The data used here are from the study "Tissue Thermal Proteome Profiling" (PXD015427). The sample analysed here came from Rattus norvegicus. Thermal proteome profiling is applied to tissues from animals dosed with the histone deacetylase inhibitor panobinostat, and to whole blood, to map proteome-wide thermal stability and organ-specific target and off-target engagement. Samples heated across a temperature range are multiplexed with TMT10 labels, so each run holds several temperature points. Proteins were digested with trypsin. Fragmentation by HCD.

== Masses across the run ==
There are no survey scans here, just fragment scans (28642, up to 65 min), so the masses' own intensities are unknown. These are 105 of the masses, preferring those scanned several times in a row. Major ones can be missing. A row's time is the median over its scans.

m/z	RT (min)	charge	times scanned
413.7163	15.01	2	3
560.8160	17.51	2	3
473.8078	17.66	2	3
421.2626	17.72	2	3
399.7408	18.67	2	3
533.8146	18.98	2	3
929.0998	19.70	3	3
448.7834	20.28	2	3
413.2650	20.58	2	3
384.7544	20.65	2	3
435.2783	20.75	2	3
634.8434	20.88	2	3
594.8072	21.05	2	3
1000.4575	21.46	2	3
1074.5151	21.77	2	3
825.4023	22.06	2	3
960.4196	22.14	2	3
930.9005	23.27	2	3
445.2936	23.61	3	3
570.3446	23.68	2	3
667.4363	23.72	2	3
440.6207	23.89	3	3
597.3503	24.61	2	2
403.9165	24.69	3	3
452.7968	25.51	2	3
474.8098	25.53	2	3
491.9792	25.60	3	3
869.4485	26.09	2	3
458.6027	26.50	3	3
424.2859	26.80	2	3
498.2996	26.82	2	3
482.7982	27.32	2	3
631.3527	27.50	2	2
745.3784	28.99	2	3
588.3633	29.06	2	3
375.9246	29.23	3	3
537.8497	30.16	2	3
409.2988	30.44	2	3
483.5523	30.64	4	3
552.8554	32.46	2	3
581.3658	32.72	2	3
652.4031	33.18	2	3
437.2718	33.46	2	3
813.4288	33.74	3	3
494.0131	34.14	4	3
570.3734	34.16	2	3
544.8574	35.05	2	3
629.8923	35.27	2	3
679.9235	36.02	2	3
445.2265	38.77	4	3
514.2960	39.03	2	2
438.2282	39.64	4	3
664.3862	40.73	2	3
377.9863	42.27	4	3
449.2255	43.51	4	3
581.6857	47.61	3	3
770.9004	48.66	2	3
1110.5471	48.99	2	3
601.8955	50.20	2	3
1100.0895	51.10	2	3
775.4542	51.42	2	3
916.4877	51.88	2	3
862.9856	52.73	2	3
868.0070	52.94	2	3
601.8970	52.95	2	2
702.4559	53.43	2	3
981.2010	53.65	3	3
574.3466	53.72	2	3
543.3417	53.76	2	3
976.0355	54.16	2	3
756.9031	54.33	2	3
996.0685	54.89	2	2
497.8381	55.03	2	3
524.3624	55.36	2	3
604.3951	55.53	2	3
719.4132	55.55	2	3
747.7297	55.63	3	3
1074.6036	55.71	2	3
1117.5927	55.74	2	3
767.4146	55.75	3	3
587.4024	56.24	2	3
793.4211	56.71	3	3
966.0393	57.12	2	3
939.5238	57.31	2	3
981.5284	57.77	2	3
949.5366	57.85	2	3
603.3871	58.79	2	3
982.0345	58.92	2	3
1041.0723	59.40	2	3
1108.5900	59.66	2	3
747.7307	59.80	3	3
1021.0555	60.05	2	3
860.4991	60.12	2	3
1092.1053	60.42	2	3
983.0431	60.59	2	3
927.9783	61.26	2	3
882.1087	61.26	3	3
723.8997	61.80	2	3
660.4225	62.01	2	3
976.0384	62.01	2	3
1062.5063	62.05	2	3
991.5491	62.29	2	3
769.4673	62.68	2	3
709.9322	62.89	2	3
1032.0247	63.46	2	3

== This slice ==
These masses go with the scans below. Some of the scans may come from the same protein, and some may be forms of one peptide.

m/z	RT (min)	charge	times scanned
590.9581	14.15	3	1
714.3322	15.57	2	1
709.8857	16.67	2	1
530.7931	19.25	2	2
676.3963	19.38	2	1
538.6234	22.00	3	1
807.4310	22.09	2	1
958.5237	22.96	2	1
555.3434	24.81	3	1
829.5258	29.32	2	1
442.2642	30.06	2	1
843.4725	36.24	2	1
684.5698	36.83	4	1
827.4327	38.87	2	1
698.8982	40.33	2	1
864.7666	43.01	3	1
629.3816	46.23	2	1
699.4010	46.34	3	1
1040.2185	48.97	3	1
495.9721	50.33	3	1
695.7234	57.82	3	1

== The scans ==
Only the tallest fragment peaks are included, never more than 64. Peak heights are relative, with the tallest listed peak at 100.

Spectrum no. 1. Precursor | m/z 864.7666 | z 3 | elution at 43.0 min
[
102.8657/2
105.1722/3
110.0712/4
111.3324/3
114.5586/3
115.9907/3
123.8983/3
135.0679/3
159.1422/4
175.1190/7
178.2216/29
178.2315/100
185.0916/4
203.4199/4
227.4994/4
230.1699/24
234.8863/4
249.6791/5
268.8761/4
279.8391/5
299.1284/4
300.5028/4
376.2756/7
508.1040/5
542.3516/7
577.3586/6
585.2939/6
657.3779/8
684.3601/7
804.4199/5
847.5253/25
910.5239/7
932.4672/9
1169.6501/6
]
Fragment assignments:
175.1190,y1
585.2939,y4
684.3601,y5
910.5239,y7
1169.6501,y10
542.3516,b3
657.3779,b4
804.4199,b5
932.4672,b7
110.0712,imm. H
230.1699,intact tag
Candidate sequences: {"[TMT6plex]-QIADM[Oxidation]AGC[Carbamidomethyl]ETTTSAIIVHC[Carbamidomethyl]LR": 0.90}
Source protein: Liver carboxylesterase 1F (Ces1f, Q64573)

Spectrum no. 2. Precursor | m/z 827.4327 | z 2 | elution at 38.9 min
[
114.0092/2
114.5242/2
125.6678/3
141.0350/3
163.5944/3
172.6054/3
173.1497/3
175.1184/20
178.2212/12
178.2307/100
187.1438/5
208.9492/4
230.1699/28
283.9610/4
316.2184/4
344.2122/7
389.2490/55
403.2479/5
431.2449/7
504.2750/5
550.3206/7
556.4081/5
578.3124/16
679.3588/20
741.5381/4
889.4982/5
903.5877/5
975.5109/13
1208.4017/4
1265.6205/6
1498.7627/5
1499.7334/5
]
Fragment assignments:
175.1184,y1
389.2490,y3
504.2750,y4
975.5109,y9
344.2122,b1
431.2449,b2
578.3124,b3
679.3588,b4
889.4982,b6
1265.6205,b10
316.2184,a1
403.2479,a2
550.3206,a3
230.1699,intact tag
Candidate sequences: {"[TMT6plex]-NSFTPLSSSN[Deamidated]TIR": 0.99}
Source protein: 6-phosphofructo-2-kinase/fructose-2,6-bisphosphatase 2 (Pfkfb2, Q9JJH5)

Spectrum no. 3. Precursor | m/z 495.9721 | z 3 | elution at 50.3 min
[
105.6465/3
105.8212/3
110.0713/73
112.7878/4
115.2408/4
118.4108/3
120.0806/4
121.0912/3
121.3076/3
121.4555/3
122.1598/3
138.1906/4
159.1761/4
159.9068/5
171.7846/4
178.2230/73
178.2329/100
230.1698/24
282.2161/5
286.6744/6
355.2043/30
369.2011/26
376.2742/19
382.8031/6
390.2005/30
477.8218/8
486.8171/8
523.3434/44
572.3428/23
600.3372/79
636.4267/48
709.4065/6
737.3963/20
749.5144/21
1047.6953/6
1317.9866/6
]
Fragment assignments:
376.2742,y1
523.3434,y2
636.4267,y3
749.5144,y4
390.2005,b1
600.3372,b3
737.3963,b4
369.2011,b4^2
572.3428,a3
110.0713,imm. H
120.0806,imm. F
230.1698,intact tag
Candidate sequences: {"[TMT6plex]-C[Carbamidomethyl]PLHIIFK[TMT6plex]": 0.99}
Source protein: 6-phosphofructo-2-kinase/fructose-2,6-bisphosphatase 2 (Pfkfb2, Q9JJH5)

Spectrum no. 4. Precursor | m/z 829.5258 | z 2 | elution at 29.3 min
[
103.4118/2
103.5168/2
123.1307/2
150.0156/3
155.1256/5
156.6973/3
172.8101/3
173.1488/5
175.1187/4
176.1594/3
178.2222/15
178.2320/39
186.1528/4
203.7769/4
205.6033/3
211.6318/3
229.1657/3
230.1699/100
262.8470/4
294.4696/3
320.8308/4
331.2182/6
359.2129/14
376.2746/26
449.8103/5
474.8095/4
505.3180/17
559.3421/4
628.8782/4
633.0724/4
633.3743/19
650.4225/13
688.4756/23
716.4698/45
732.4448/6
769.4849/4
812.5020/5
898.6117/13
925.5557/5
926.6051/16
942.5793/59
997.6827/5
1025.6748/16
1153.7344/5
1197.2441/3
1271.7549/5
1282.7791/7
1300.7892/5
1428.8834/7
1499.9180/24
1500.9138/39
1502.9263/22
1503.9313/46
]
Fragment assignments:
376.2746,y1
505.3180,y2
633.3743,y3
732.4448,y4
942.5793,y6
650.4225,y7^2
359.2129,b1
716.4698,b2
926.6051,b4
1025.6748,b5
1153.7344,b6
1282.7791,b7
925.5557,y6-NH3
331.2182,a1
688.4756,a2
898.6117,a4
997.6827,a5
230.1699,intact tag
Candidate sequences: {"[TMT6plex]-EK[TMT6plex]PLVQEK[TMT6plex]": 0.99}
Source protein: Zyxin (Zyx, D4A7U1)

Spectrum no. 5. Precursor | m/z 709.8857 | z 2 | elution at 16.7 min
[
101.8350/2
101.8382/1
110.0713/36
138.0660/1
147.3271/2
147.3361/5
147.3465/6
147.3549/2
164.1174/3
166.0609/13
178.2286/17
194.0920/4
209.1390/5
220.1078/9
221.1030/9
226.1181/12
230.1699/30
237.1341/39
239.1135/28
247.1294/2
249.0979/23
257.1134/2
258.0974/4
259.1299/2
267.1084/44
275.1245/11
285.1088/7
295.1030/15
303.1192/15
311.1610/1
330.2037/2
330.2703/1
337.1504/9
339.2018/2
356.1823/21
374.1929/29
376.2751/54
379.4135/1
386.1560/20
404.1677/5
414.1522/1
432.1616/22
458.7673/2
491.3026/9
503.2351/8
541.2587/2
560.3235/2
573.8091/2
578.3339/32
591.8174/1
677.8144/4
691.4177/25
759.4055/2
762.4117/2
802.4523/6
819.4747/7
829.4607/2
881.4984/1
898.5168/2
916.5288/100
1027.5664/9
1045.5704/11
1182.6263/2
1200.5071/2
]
Fragment assignments:
376.2751,y1
491.3026,y2
578.3339,y3
691.4177,y4
819.4747,y5
916.5288,y6
458.7673,y6^2
1045.5704,y7
1182.6263,y8
591.8174,y8^2
237.1341,b2
374.1929,b3
503.2351,b4
560.3235,y3-H2O
802.4523,y5-NH3
898.5168,y6-H2O
1027.5664,y7-H2O
356.1823,b3-H2O
209.1390,a2
226.1181,int. PQ
239.1135,int. HE-CO
247.1294,int. HH-CO
249.0979,int. HE-H2O
267.1084,int. HE
275.1245,int. HH
339.2018,int. PQL
386.1560,int. HHE-H2O
404.1677,int. HHE
541.2587,int. PQLSD
110.0713,imm. H
230.1699,intact tag
Candidate sequences: {"VHHEPQLSDK[TMT6plex]": 0.99}
Source protein: Calumenin (Calu, G3V6S3)

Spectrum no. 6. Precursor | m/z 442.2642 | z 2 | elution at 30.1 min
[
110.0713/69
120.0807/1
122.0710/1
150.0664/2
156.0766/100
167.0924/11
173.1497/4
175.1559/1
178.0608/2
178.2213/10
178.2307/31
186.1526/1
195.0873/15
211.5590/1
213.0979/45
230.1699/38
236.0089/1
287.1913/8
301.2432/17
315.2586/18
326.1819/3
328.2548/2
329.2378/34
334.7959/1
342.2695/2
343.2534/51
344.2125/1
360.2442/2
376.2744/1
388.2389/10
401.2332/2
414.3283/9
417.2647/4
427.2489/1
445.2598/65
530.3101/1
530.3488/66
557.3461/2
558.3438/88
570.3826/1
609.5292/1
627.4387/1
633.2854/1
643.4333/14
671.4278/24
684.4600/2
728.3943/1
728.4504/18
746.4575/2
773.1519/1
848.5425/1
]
Fragment assignments:
156.0766,y1
213.0979,y2
326.1819,y3
287.1913,b1
388.2389,b2
445.2598,b3
558.3438,b4
671.4278,b5
728.4504,b6
195.0873,y2-H2O
427.2489,b3-H2O
360.2442,a2
417.2647,a3
530.3488,a4
643.4333,a5
110.0713,imm. H
230.1699,intact tag
Candidate sequences: {"[TMT6plex]-GTGLLGH": 0.80, "other": 0.20}
Source protein: Ubiquitin carboxyl-terminal hydrolase 48 (Usp48, Q76LT8), if the peptide is right

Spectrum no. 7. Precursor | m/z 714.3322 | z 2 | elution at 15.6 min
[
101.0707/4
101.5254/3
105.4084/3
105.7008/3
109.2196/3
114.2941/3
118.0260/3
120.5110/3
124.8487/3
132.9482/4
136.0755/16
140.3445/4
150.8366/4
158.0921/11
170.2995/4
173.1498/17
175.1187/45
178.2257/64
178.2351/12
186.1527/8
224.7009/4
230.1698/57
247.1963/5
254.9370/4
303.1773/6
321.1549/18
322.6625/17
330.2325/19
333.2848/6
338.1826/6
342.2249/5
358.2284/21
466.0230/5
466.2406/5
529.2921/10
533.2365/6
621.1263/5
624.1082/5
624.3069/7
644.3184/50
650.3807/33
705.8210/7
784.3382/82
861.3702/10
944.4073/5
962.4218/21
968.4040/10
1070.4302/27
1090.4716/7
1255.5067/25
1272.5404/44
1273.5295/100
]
Fragment assignments:
175.1187,y1
338.1826,y2
466.2406,y3
624.3069,y5
784.3382,y6
1070.4302,y9
358.2284,b1
529.2921,b3
644.3184,b4
861.3702,b6
962.4218,b7
1090.4716,b8
158.0921,y1-NH3
321.1549,y2-NH3
944.4073,b7-H2O
330.2325,a1
705.8210,prec-NH3^2
101.0707,imm. Q
136.0755,imm. Y
230.1698,intact tag
Candidate sequences: {"[TMT6plex]-QGNDC[Carbamidomethyl]GTQYR": 0.99}
Source protein: Mitochondrial peptide methionine sulfoxide reductase (Msra, Q923M1)

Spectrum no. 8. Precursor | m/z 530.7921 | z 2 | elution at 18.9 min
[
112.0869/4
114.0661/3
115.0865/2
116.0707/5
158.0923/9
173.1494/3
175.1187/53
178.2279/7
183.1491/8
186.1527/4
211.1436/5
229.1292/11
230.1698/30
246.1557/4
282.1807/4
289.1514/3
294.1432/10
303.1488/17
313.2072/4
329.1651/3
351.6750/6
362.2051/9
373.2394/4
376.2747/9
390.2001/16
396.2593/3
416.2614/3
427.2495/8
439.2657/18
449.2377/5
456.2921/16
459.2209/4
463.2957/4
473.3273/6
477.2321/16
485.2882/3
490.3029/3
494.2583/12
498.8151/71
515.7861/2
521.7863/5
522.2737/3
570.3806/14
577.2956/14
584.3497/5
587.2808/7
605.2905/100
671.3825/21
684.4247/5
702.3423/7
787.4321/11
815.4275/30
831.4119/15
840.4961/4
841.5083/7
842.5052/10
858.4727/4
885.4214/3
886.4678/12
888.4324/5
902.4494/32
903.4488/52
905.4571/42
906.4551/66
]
Fragment assignments:
175.1187,y1
246.1557,y2
456.2921,y4
584.3497,y5
671.3825,y6
390.2001,b1
477.2321,b2
605.2905,b3
702.3423,b4
815.4275,b5
886.4678,b6
158.0923,y1-NH3
229.1292,y2-NH3
439.2657,y4-NH3
459.2209,b2-H2O
587.2808,b3-H2O
362.2051,a1
449.2377,a2
577.2956,a3
787.4321,a5
858.4727,a6
521.7863,prec-H2O^2
522.2737,prec-NH3^2
183.1491,int. PL-CO
211.1436,int. PL
282.1807,int. PLA
112.0869,imm. R-NH3
230.1698,intact tag
Candidate sequences: {"[TMT6plex]-C[Carbamidomethyl]SQPLAR": 0.99}
Source protein: Zyxin (Zyx, D4A7U1)

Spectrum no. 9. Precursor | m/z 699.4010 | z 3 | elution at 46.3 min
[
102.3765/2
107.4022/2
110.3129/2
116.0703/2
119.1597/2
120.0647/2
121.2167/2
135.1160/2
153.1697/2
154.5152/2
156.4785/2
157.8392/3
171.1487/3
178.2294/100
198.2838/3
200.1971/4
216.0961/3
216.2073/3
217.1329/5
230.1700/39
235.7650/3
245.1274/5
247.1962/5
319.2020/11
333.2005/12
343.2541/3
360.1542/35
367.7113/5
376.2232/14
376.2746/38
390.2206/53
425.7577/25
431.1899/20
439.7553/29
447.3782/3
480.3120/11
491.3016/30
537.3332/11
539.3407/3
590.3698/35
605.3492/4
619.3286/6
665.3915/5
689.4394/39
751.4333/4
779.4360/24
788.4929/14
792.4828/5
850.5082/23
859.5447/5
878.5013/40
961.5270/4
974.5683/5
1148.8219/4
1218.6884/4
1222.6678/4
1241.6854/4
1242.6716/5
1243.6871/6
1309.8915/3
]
Fragment assignments:
376.2746,y1
491.3016,y2
590.3698,y3
689.4394,y4
859.5447,y6
974.5683,y7
1218.6884,y9
343.2541,b1
480.3120,b2
537.3332,b3
665.3915,b4
333.2005,b4^2
779.4360,b5
390.2206,b5^2
878.5013,b6
439.7553,b6^2
619.3286,b9^2
850.5082,a6
217.1329,int. PF-CO
245.1274,int. PF
360.1542,int. PFD
431.1899,int. PFDA
230.1700,intact tag
Candidate sequences: {"[TMT6plex]-IHGQNVPFDAVVVDK[TMT6plex]": 0.99}
Source protein: Calsyntenin-1 (Clstn1, Q6Q0N0)

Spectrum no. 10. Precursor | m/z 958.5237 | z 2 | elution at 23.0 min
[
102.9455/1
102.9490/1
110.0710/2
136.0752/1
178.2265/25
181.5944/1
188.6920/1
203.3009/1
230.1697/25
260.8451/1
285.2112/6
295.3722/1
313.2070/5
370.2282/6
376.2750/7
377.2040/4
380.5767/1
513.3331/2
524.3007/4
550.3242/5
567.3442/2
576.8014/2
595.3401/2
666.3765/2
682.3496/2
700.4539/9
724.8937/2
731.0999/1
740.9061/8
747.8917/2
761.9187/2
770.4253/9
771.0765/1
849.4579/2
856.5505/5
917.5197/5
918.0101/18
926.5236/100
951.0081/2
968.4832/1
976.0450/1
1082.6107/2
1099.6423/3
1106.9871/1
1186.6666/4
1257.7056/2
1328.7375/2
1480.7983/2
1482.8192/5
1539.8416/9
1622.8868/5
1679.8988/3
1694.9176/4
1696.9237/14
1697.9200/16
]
Fragment assignments:
376.2750,y1
700.4539,y4
856.5505,y5
1099.6423,y8
550.3242,y8^2
1186.6666,y9
1257.7056,y10
1328.7375,y11
1482.8192,y13
1539.8416,y14
770.4253,y14^2
377.2040,b1
1082.6107,y8-NH3
761.9187,y14-NH3^2
370.2282,b2-CH4SO
524.3007,b4-CH4SO
595.3401,b5-CH4SO
666.3765,b6-CH4SO
926.5236,prec-CH4SO^2
230.1697,intact tag
Candidate sequences: {"[TMT6plex]-M[Oxidation]GPGAASGGERPNLK[TMT6plex]": 0.99}
Source protein: Ras-related protein Rab-1B (Rab1b, P10536)

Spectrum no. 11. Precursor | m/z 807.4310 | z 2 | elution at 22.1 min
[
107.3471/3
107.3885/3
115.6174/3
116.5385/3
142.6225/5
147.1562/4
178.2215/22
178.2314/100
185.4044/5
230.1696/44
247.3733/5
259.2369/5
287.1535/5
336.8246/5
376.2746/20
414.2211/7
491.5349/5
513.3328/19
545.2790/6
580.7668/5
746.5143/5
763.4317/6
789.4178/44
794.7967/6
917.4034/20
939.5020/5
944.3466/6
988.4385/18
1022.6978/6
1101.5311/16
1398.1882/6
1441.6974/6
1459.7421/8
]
Fragment assignments:
376.2746,y1
513.3328,y2
545.2790,b3
917.4034,b6
988.4385,b7
1101.5311,b8
230.1696,intact tag
Candidate sequences: {"[TMT6plex]-EGEENEALHK[TMT6plex]": 0.99}
Source protein: Ubiquitin carboxyl-terminal hydrolase 48 (Usp48, Q76LT8)

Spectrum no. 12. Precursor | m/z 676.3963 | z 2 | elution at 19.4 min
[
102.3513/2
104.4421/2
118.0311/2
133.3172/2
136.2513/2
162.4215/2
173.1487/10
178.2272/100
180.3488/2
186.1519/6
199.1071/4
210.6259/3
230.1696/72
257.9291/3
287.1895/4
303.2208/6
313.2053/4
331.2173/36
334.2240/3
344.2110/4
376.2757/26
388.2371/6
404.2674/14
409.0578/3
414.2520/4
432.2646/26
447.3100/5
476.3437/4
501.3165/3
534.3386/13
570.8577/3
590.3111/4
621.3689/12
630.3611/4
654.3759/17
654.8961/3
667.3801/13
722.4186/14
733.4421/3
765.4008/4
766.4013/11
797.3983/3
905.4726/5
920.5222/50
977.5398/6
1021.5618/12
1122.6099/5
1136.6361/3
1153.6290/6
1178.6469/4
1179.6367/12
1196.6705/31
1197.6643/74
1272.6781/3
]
Fragment assignments:
376.2757,y1
447.3100,y2
534.3386,y3
621.3689,y4
722.4186,y5
920.5222,y7
1021.5618,y8
331.2173,b1
432.2646,b2
630.3611,b4
905.4726,b7
414.2520,b2-H2O
303.2208,a1
404.2674,a2
501.3165,a3
667.3801,prec-H2O^2
230.1696,intact tag
Candidate sequences: {"[TMT6plex]-TTPTTSSAK[TMT6plex]": 0.99}
Source protein: Sperm microtubule associated protein 2 (Spmap2, Q5XHX8) (or a close relative)

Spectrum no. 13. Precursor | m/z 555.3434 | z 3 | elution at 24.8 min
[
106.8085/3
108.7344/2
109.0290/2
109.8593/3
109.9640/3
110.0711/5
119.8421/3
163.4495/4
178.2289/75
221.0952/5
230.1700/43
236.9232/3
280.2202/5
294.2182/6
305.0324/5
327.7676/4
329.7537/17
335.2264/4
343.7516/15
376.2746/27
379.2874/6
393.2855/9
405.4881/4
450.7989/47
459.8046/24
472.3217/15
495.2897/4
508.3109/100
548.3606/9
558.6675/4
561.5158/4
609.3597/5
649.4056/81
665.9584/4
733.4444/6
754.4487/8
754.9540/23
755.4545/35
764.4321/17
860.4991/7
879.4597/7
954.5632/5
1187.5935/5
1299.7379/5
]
Fragment assignments:
376.2746,y1
548.3606,y3
649.4056,y4
764.4321,y5
879.4597,y6
294.2182,b1^2
343.7516,b2^2
393.2855,b3^2
450.7989,b4^2
508.3109,b5^2
609.3597,b7^2
230.1700,intact tag
Candidate sequences: {"[TMT6plex]-K[TMT6plex]VVDN[Deamidated]TTAK[TMT6plex]": 0.99}
Source protein: Ras-related protein Rab-1B (Rab1b, P10536)

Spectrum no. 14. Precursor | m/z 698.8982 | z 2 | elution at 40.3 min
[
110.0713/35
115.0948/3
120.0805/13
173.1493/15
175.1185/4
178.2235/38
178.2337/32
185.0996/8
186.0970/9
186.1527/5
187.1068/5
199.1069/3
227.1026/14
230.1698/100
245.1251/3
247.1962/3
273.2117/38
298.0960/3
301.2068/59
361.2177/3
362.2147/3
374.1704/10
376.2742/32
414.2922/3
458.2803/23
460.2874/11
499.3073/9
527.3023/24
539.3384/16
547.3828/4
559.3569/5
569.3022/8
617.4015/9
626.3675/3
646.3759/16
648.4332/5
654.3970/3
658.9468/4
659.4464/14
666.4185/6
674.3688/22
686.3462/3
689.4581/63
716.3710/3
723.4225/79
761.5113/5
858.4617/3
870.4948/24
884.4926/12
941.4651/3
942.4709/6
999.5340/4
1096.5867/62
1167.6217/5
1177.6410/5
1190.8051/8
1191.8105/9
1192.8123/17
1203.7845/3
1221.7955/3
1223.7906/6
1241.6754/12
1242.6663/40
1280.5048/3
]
Fragment assignments:
376.2742,y1
539.3384,y2
626.3675,y3
723.4225,y4
362.2147,y4^2
870.4948,y5
999.5340,y6
1096.5867,y7
301.2068,b1
527.3023,b3
674.3688,b4
858.4617,b6
273.2117,a1
499.3073,a3
646.3759,a4
374.1704,int. PEF
120.0805,imm. F
230.1698,intact tag
Candidate sequences: {"[TMT6plex]-APEFPSYK[TMT6plex]": 0.99}
Source protein: Ubiquitin carboxyl-terminal hydrolase 48 (Usp48, Q76LT8)

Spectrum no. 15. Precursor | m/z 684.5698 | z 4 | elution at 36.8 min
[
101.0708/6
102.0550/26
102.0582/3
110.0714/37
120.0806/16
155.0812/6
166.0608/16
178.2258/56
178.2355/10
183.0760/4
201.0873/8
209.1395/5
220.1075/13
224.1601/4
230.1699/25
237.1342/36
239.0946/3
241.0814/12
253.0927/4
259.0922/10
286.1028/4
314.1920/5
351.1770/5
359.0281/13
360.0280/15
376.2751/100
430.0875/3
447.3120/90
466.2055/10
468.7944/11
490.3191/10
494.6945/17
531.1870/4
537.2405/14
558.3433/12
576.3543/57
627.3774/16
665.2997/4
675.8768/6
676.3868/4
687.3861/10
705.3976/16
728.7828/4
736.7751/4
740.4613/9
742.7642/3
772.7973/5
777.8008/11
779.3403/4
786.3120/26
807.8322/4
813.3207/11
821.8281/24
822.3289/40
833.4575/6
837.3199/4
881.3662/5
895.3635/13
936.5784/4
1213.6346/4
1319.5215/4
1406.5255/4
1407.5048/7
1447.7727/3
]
Fragment assignments:
376.2751,y1
447.3120,y2
224.1601,y2^2
576.3543,y3
705.3976,y4
833.4575,y6
237.1342,b2
351.1770,b3
466.2055,b4
537.2405,b5
665.2997,b6
779.3403,b7
1319.5215,b11
786.3120,b13^2
821.8281,b14^2
895.3635,b15^2
558.3433,y3-H2O
687.3861,y4-H2O
777.8008,b13-NH3^2
813.3207,b14-NH3^2
209.1395,a2
183.0760,int. AE-H2O
201.0873,int. AE
241.0814,int. EE-H2O
253.0927,int. DH
259.0922,int. EE
101.0708,imm. Q
102.0550,imm. E
110.0714,imm. H
120.0806,imm. F
230.1699,intact tag
822.3289,b14^2 isotope
Candidate sequences: {"VHNDAQNFDYDHDAFLGAEEAK[TMT6plex]": 0.99}
Source protein: Calumenin (Calu, G3V6S3)

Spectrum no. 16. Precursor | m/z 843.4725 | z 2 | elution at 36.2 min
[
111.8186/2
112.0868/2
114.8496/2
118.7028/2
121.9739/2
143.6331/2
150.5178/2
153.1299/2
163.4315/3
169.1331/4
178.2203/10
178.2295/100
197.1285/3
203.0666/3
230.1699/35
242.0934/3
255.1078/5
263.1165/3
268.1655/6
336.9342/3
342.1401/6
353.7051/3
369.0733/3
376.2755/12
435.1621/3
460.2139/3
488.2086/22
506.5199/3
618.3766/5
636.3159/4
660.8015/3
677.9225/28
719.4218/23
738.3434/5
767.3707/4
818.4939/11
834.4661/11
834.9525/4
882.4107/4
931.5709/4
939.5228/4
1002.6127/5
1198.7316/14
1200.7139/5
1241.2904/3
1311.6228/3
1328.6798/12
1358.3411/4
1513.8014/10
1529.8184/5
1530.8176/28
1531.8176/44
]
Fragment assignments:
376.2755,y1
618.3766,y4
719.4218,y5
818.4939,y6
931.5709,y7
1002.6127,y8
1198.7316,y10
677.9225,y11^2
488.2086,b4
738.3434,b7-NH3
460.2139,a4
834.4661,prec-H2O^2
834.9525,prec-NH3^2
268.1655,int. PVA
112.0868,imm. R-NH3
230.1699,intact tag
Candidate sequences: {"[Acetyl]-SSDRPVALVTGANK[TMT6plex]": 0.99}
Source protein: Carbonyl reductase [NADPH] 1 (Cbr1, P47727)

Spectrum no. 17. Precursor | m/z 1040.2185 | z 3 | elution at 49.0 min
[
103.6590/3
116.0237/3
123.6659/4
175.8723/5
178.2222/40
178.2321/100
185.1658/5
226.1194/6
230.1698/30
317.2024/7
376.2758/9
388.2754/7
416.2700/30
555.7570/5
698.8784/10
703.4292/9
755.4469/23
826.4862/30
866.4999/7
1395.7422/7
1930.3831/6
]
Fragment assignments:
376.2758,y1
703.4292,y4
866.4999,y5
1395.7422,y10
317.2024,b1
416.2700,b2
755.4469,b5
826.4862,b6
388.2754,a2
230.1698,intact tag
Candidate sequences: {"[TMT6plex]-SVPLEAPSSVGTGSPQPPSFTYAQQK[TMT6plex]": 0.90}
Source protein: Zyxin (Zyx, D4A7U1)

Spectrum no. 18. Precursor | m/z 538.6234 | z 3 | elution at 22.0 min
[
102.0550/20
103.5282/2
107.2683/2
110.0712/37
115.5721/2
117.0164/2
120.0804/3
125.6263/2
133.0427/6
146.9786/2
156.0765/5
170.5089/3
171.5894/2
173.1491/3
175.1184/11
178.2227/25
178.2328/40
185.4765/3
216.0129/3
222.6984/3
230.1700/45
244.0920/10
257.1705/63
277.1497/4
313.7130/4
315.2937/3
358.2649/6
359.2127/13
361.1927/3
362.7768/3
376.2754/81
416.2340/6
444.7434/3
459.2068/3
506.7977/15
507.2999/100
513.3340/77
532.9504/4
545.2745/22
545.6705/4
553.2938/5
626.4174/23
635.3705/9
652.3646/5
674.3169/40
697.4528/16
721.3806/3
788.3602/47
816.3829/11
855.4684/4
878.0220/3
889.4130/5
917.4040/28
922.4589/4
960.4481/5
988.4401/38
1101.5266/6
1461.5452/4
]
The same neutral mass as scan 11, at another charge and at about the same time. The peaks in common include scan 11's b3, b6, b7, b8, y1 and y2.
Fragment assignments:
376.2754,y1
513.3340,y2
257.1705,y2^2
626.4174,y3
313.7130,y3^2
697.4528,y4
359.2127,b1
416.2340,b2
545.2745,b3
674.3169,b4
788.3602,b5
917.4040,b6
988.4401,b7
1101.5266,b8
358.2649,y1-H2O
889.4130,a6
960.4481,a7
532.9504,prec-NH3^3
244.0920,int. EN
102.0550,imm. E
110.0712,imm. H
230.1700,intact tag
Candidate sequences: {"[TMT6plex]-EGEENEALHK[TMT6plex]": 0.99}
Source protein: Ubiquitin carboxyl-terminal hydrolase 48 (Usp48, Q76LT8)

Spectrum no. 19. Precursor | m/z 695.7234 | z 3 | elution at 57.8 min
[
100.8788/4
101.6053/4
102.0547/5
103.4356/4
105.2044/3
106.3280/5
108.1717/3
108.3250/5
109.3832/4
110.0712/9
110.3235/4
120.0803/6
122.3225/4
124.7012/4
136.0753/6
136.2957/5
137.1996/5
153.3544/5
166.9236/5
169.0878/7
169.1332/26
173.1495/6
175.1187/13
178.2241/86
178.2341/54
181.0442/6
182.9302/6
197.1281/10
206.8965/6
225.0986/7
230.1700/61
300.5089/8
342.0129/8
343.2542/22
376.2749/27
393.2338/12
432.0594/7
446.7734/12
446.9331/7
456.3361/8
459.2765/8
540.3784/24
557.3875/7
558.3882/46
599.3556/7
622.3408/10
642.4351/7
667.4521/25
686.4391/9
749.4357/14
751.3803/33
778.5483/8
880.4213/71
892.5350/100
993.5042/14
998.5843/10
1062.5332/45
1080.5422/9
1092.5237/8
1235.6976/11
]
Fragment assignments:
175.1187,y1
892.5350,y8
446.7734,y8^2
459.2765,b2
622.3408,b3
751.3803,b4
880.4213,b5
993.5042,b6
1080.5422,b7
1062.5332,b7-H2O
102.0547,imm. E
110.0712,imm. H
136.0753,imm. Y
230.1700,intact tag
Candidate sequences: {"[TMT6plex]-TQYEEISIPVALLSHR": 0.99}
Source protein: Signal peptide peptidase-like 2B (Sppl2b, Q5PQL3)

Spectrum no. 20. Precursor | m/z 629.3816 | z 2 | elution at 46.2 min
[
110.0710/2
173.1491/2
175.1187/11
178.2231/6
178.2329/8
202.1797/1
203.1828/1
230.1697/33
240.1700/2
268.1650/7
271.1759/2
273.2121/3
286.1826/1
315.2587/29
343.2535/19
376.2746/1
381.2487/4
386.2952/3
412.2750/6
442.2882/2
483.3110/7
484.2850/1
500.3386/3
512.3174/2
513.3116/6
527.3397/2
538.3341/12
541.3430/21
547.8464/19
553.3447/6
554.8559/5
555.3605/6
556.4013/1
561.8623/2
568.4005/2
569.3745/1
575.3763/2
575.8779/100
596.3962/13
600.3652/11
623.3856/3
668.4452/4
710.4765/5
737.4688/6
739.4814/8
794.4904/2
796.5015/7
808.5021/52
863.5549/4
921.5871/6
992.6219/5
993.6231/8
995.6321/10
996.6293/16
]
Fragment assignments: none
Candidate sequences: none found

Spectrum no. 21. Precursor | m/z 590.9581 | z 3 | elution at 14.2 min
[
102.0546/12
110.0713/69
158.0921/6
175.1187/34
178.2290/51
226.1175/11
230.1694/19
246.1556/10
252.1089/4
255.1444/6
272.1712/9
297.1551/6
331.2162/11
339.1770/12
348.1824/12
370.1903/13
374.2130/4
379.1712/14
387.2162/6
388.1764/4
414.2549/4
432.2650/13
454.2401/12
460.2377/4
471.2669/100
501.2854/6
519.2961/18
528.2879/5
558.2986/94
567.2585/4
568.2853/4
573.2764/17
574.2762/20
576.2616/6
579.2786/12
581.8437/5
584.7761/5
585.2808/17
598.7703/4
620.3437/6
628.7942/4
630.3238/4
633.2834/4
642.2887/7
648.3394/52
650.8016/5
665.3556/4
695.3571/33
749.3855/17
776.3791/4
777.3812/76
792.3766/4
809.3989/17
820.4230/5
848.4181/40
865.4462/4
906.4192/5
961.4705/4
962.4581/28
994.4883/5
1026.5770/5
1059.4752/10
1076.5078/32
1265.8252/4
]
Fragment assignments:
175.1187,y1
246.1556,y2
374.2130,y3
471.2669,y4
558.2986,y5
695.3571,y6
348.1824,y6^2
809.3989,y7
994.4883,y9
331.2162,b1
432.2650,b2
519.2961,b3
648.3394,b4
777.3812,b5
848.4181,b6
962.4581,b7
1076.5078,b8
650.8016,b10^2
158.0921,y1-NH3
454.2401,y4-NH3
339.1770,y6-H2O^2
792.3766,y7-NH3
906.4192,y8-NH3
414.2549,b2-H2O
501.2854,b3-H2O
630.3238,b4-H2O
1059.4752,b8-NH3
598.7703,b9-NH3^2
642.2887,b10-NH3^2
620.3437,a4
749.3855,a5
820.4230,a6
585.2808,prec-NH3^3
226.1175,int. PQ
252.1089,int. NH
297.1551,int. PQA
102.0546,imm. E
110.0713,imm. H
230.1694,intact tag
Candidate sequences: {"[TMT6plex]-TTSEEANNHSPQAR": 0.99}
Source protein: Coiled-coil domain-containing protein 33 (Ccdc33, Q5XIR4)

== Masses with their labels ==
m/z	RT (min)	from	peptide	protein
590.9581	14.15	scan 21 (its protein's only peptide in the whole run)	[TMT6plex]-TTSEEANNHSPQAR	Ccdc33 (rests on one peptide)
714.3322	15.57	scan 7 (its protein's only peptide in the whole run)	[TMT6plex]-QGNDC[Carbamidomethyl]GTQYR	Msra (rests on one peptide)
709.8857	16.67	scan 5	VHHEPQLSDK[TMT6plex]	Calu
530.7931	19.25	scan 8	[TMT6plex]-C[Carbamidomethyl]SQPLAR	Zyx
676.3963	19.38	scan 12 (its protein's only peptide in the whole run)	[TMT6plex]-TTPTTSSAK[TMT6plex]	Spmap2 (or a close relative) (rests on one peptide)
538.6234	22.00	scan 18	[TMT6plex]-EGEENEALHK[TMT6plex]	Usp48
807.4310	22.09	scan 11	[TMT6plex]-EGEENEALHK[TMT6plex]	Usp48
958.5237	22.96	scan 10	[TMT6plex]-M[Oxidation]GPGAASGGERPNLK[TMT6plex]	Rab1b
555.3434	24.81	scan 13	[TMT6plex]-K[TMT6plex]VVDN[Deamidated]TTAK[TMT6plex]	Rab1b
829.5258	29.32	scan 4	[TMT6plex]-EK[TMT6plex]PLVQEK[TMT6plex]	Zyx
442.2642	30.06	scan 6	[TMT6plex]-GTGLLGH (uncertain)	Usp48, if the peptide is right
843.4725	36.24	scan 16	[Acetyl]-SSDRPVALVTGANK[TMT6plex]	Cbr1
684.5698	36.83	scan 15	VHNDAQNFDYDHDAFLGAEEAK[TMT6plex]	Calu
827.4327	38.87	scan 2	[TMT6plex]-NSFTPLSSSN[Deamidated]TIR	Pfkfb2
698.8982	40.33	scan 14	[TMT6plex]-APEFPSYK[TMT6plex]	Usp48
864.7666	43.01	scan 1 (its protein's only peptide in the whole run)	[TMT6plex]-QIADM[Oxidation]AGC[Carbamidomethyl]ETTTSAIIVHC[Carbamidomethyl]LR	Ces1f (rests on one peptide)
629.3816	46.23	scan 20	unlabelled	-
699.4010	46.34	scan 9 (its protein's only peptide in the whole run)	[TMT6plex]-IHGQNVPFDAVVVDK[TMT6plex]	Clstn1 (rests on one peptide)
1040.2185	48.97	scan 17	[TMT6plex]-SVPLEAPSSVGTGSPQPPSFTYAQQK[TMT6plex]	Zyx
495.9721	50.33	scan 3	[TMT6plex]-C[Carbamidomethyl]PLHIIFK[TMT6plex]	Pfkfb2
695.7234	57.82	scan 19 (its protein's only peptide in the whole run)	[TMT6plex]-TQYEEISIPVALLSHR	Sppl2b (rests on one peptide)

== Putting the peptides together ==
- Scans 2 and 3: 2 peptides of 6-phosphofructo-2-kinase/fructose-2,6-bisphosphatase 2 (Pfkfb2, Q9JJH5). These scans cover residues 418-425 and 468-480 of its 557 residues.
- Scans 4, 8 and 17: 3 peptides of Zyxin (Zyx, D4A7U1). These scans cover residues 390-423 and 482-488 of its 667 residues.
- Scans 5 and 15: 2 peptides of Calumenin (Calu, G3V6S3). These scans cover residues 28-59 of its 315 residues.
- Scans 10 and 13: 2 peptides of Ras-related protein Rab-1B (Rab1b, P10536). These scans cover residues 129-137 and 173-187 of its 201 residues.
- Scans 11, 14 and 18: 2 peptides of Ubiquitin carboxyl-terminal hydrolase 48 (Usp48, Q76LT8). These scans cover residues 683-690 and 702-711 of its 1036 residues. Scan 6 may belong here too.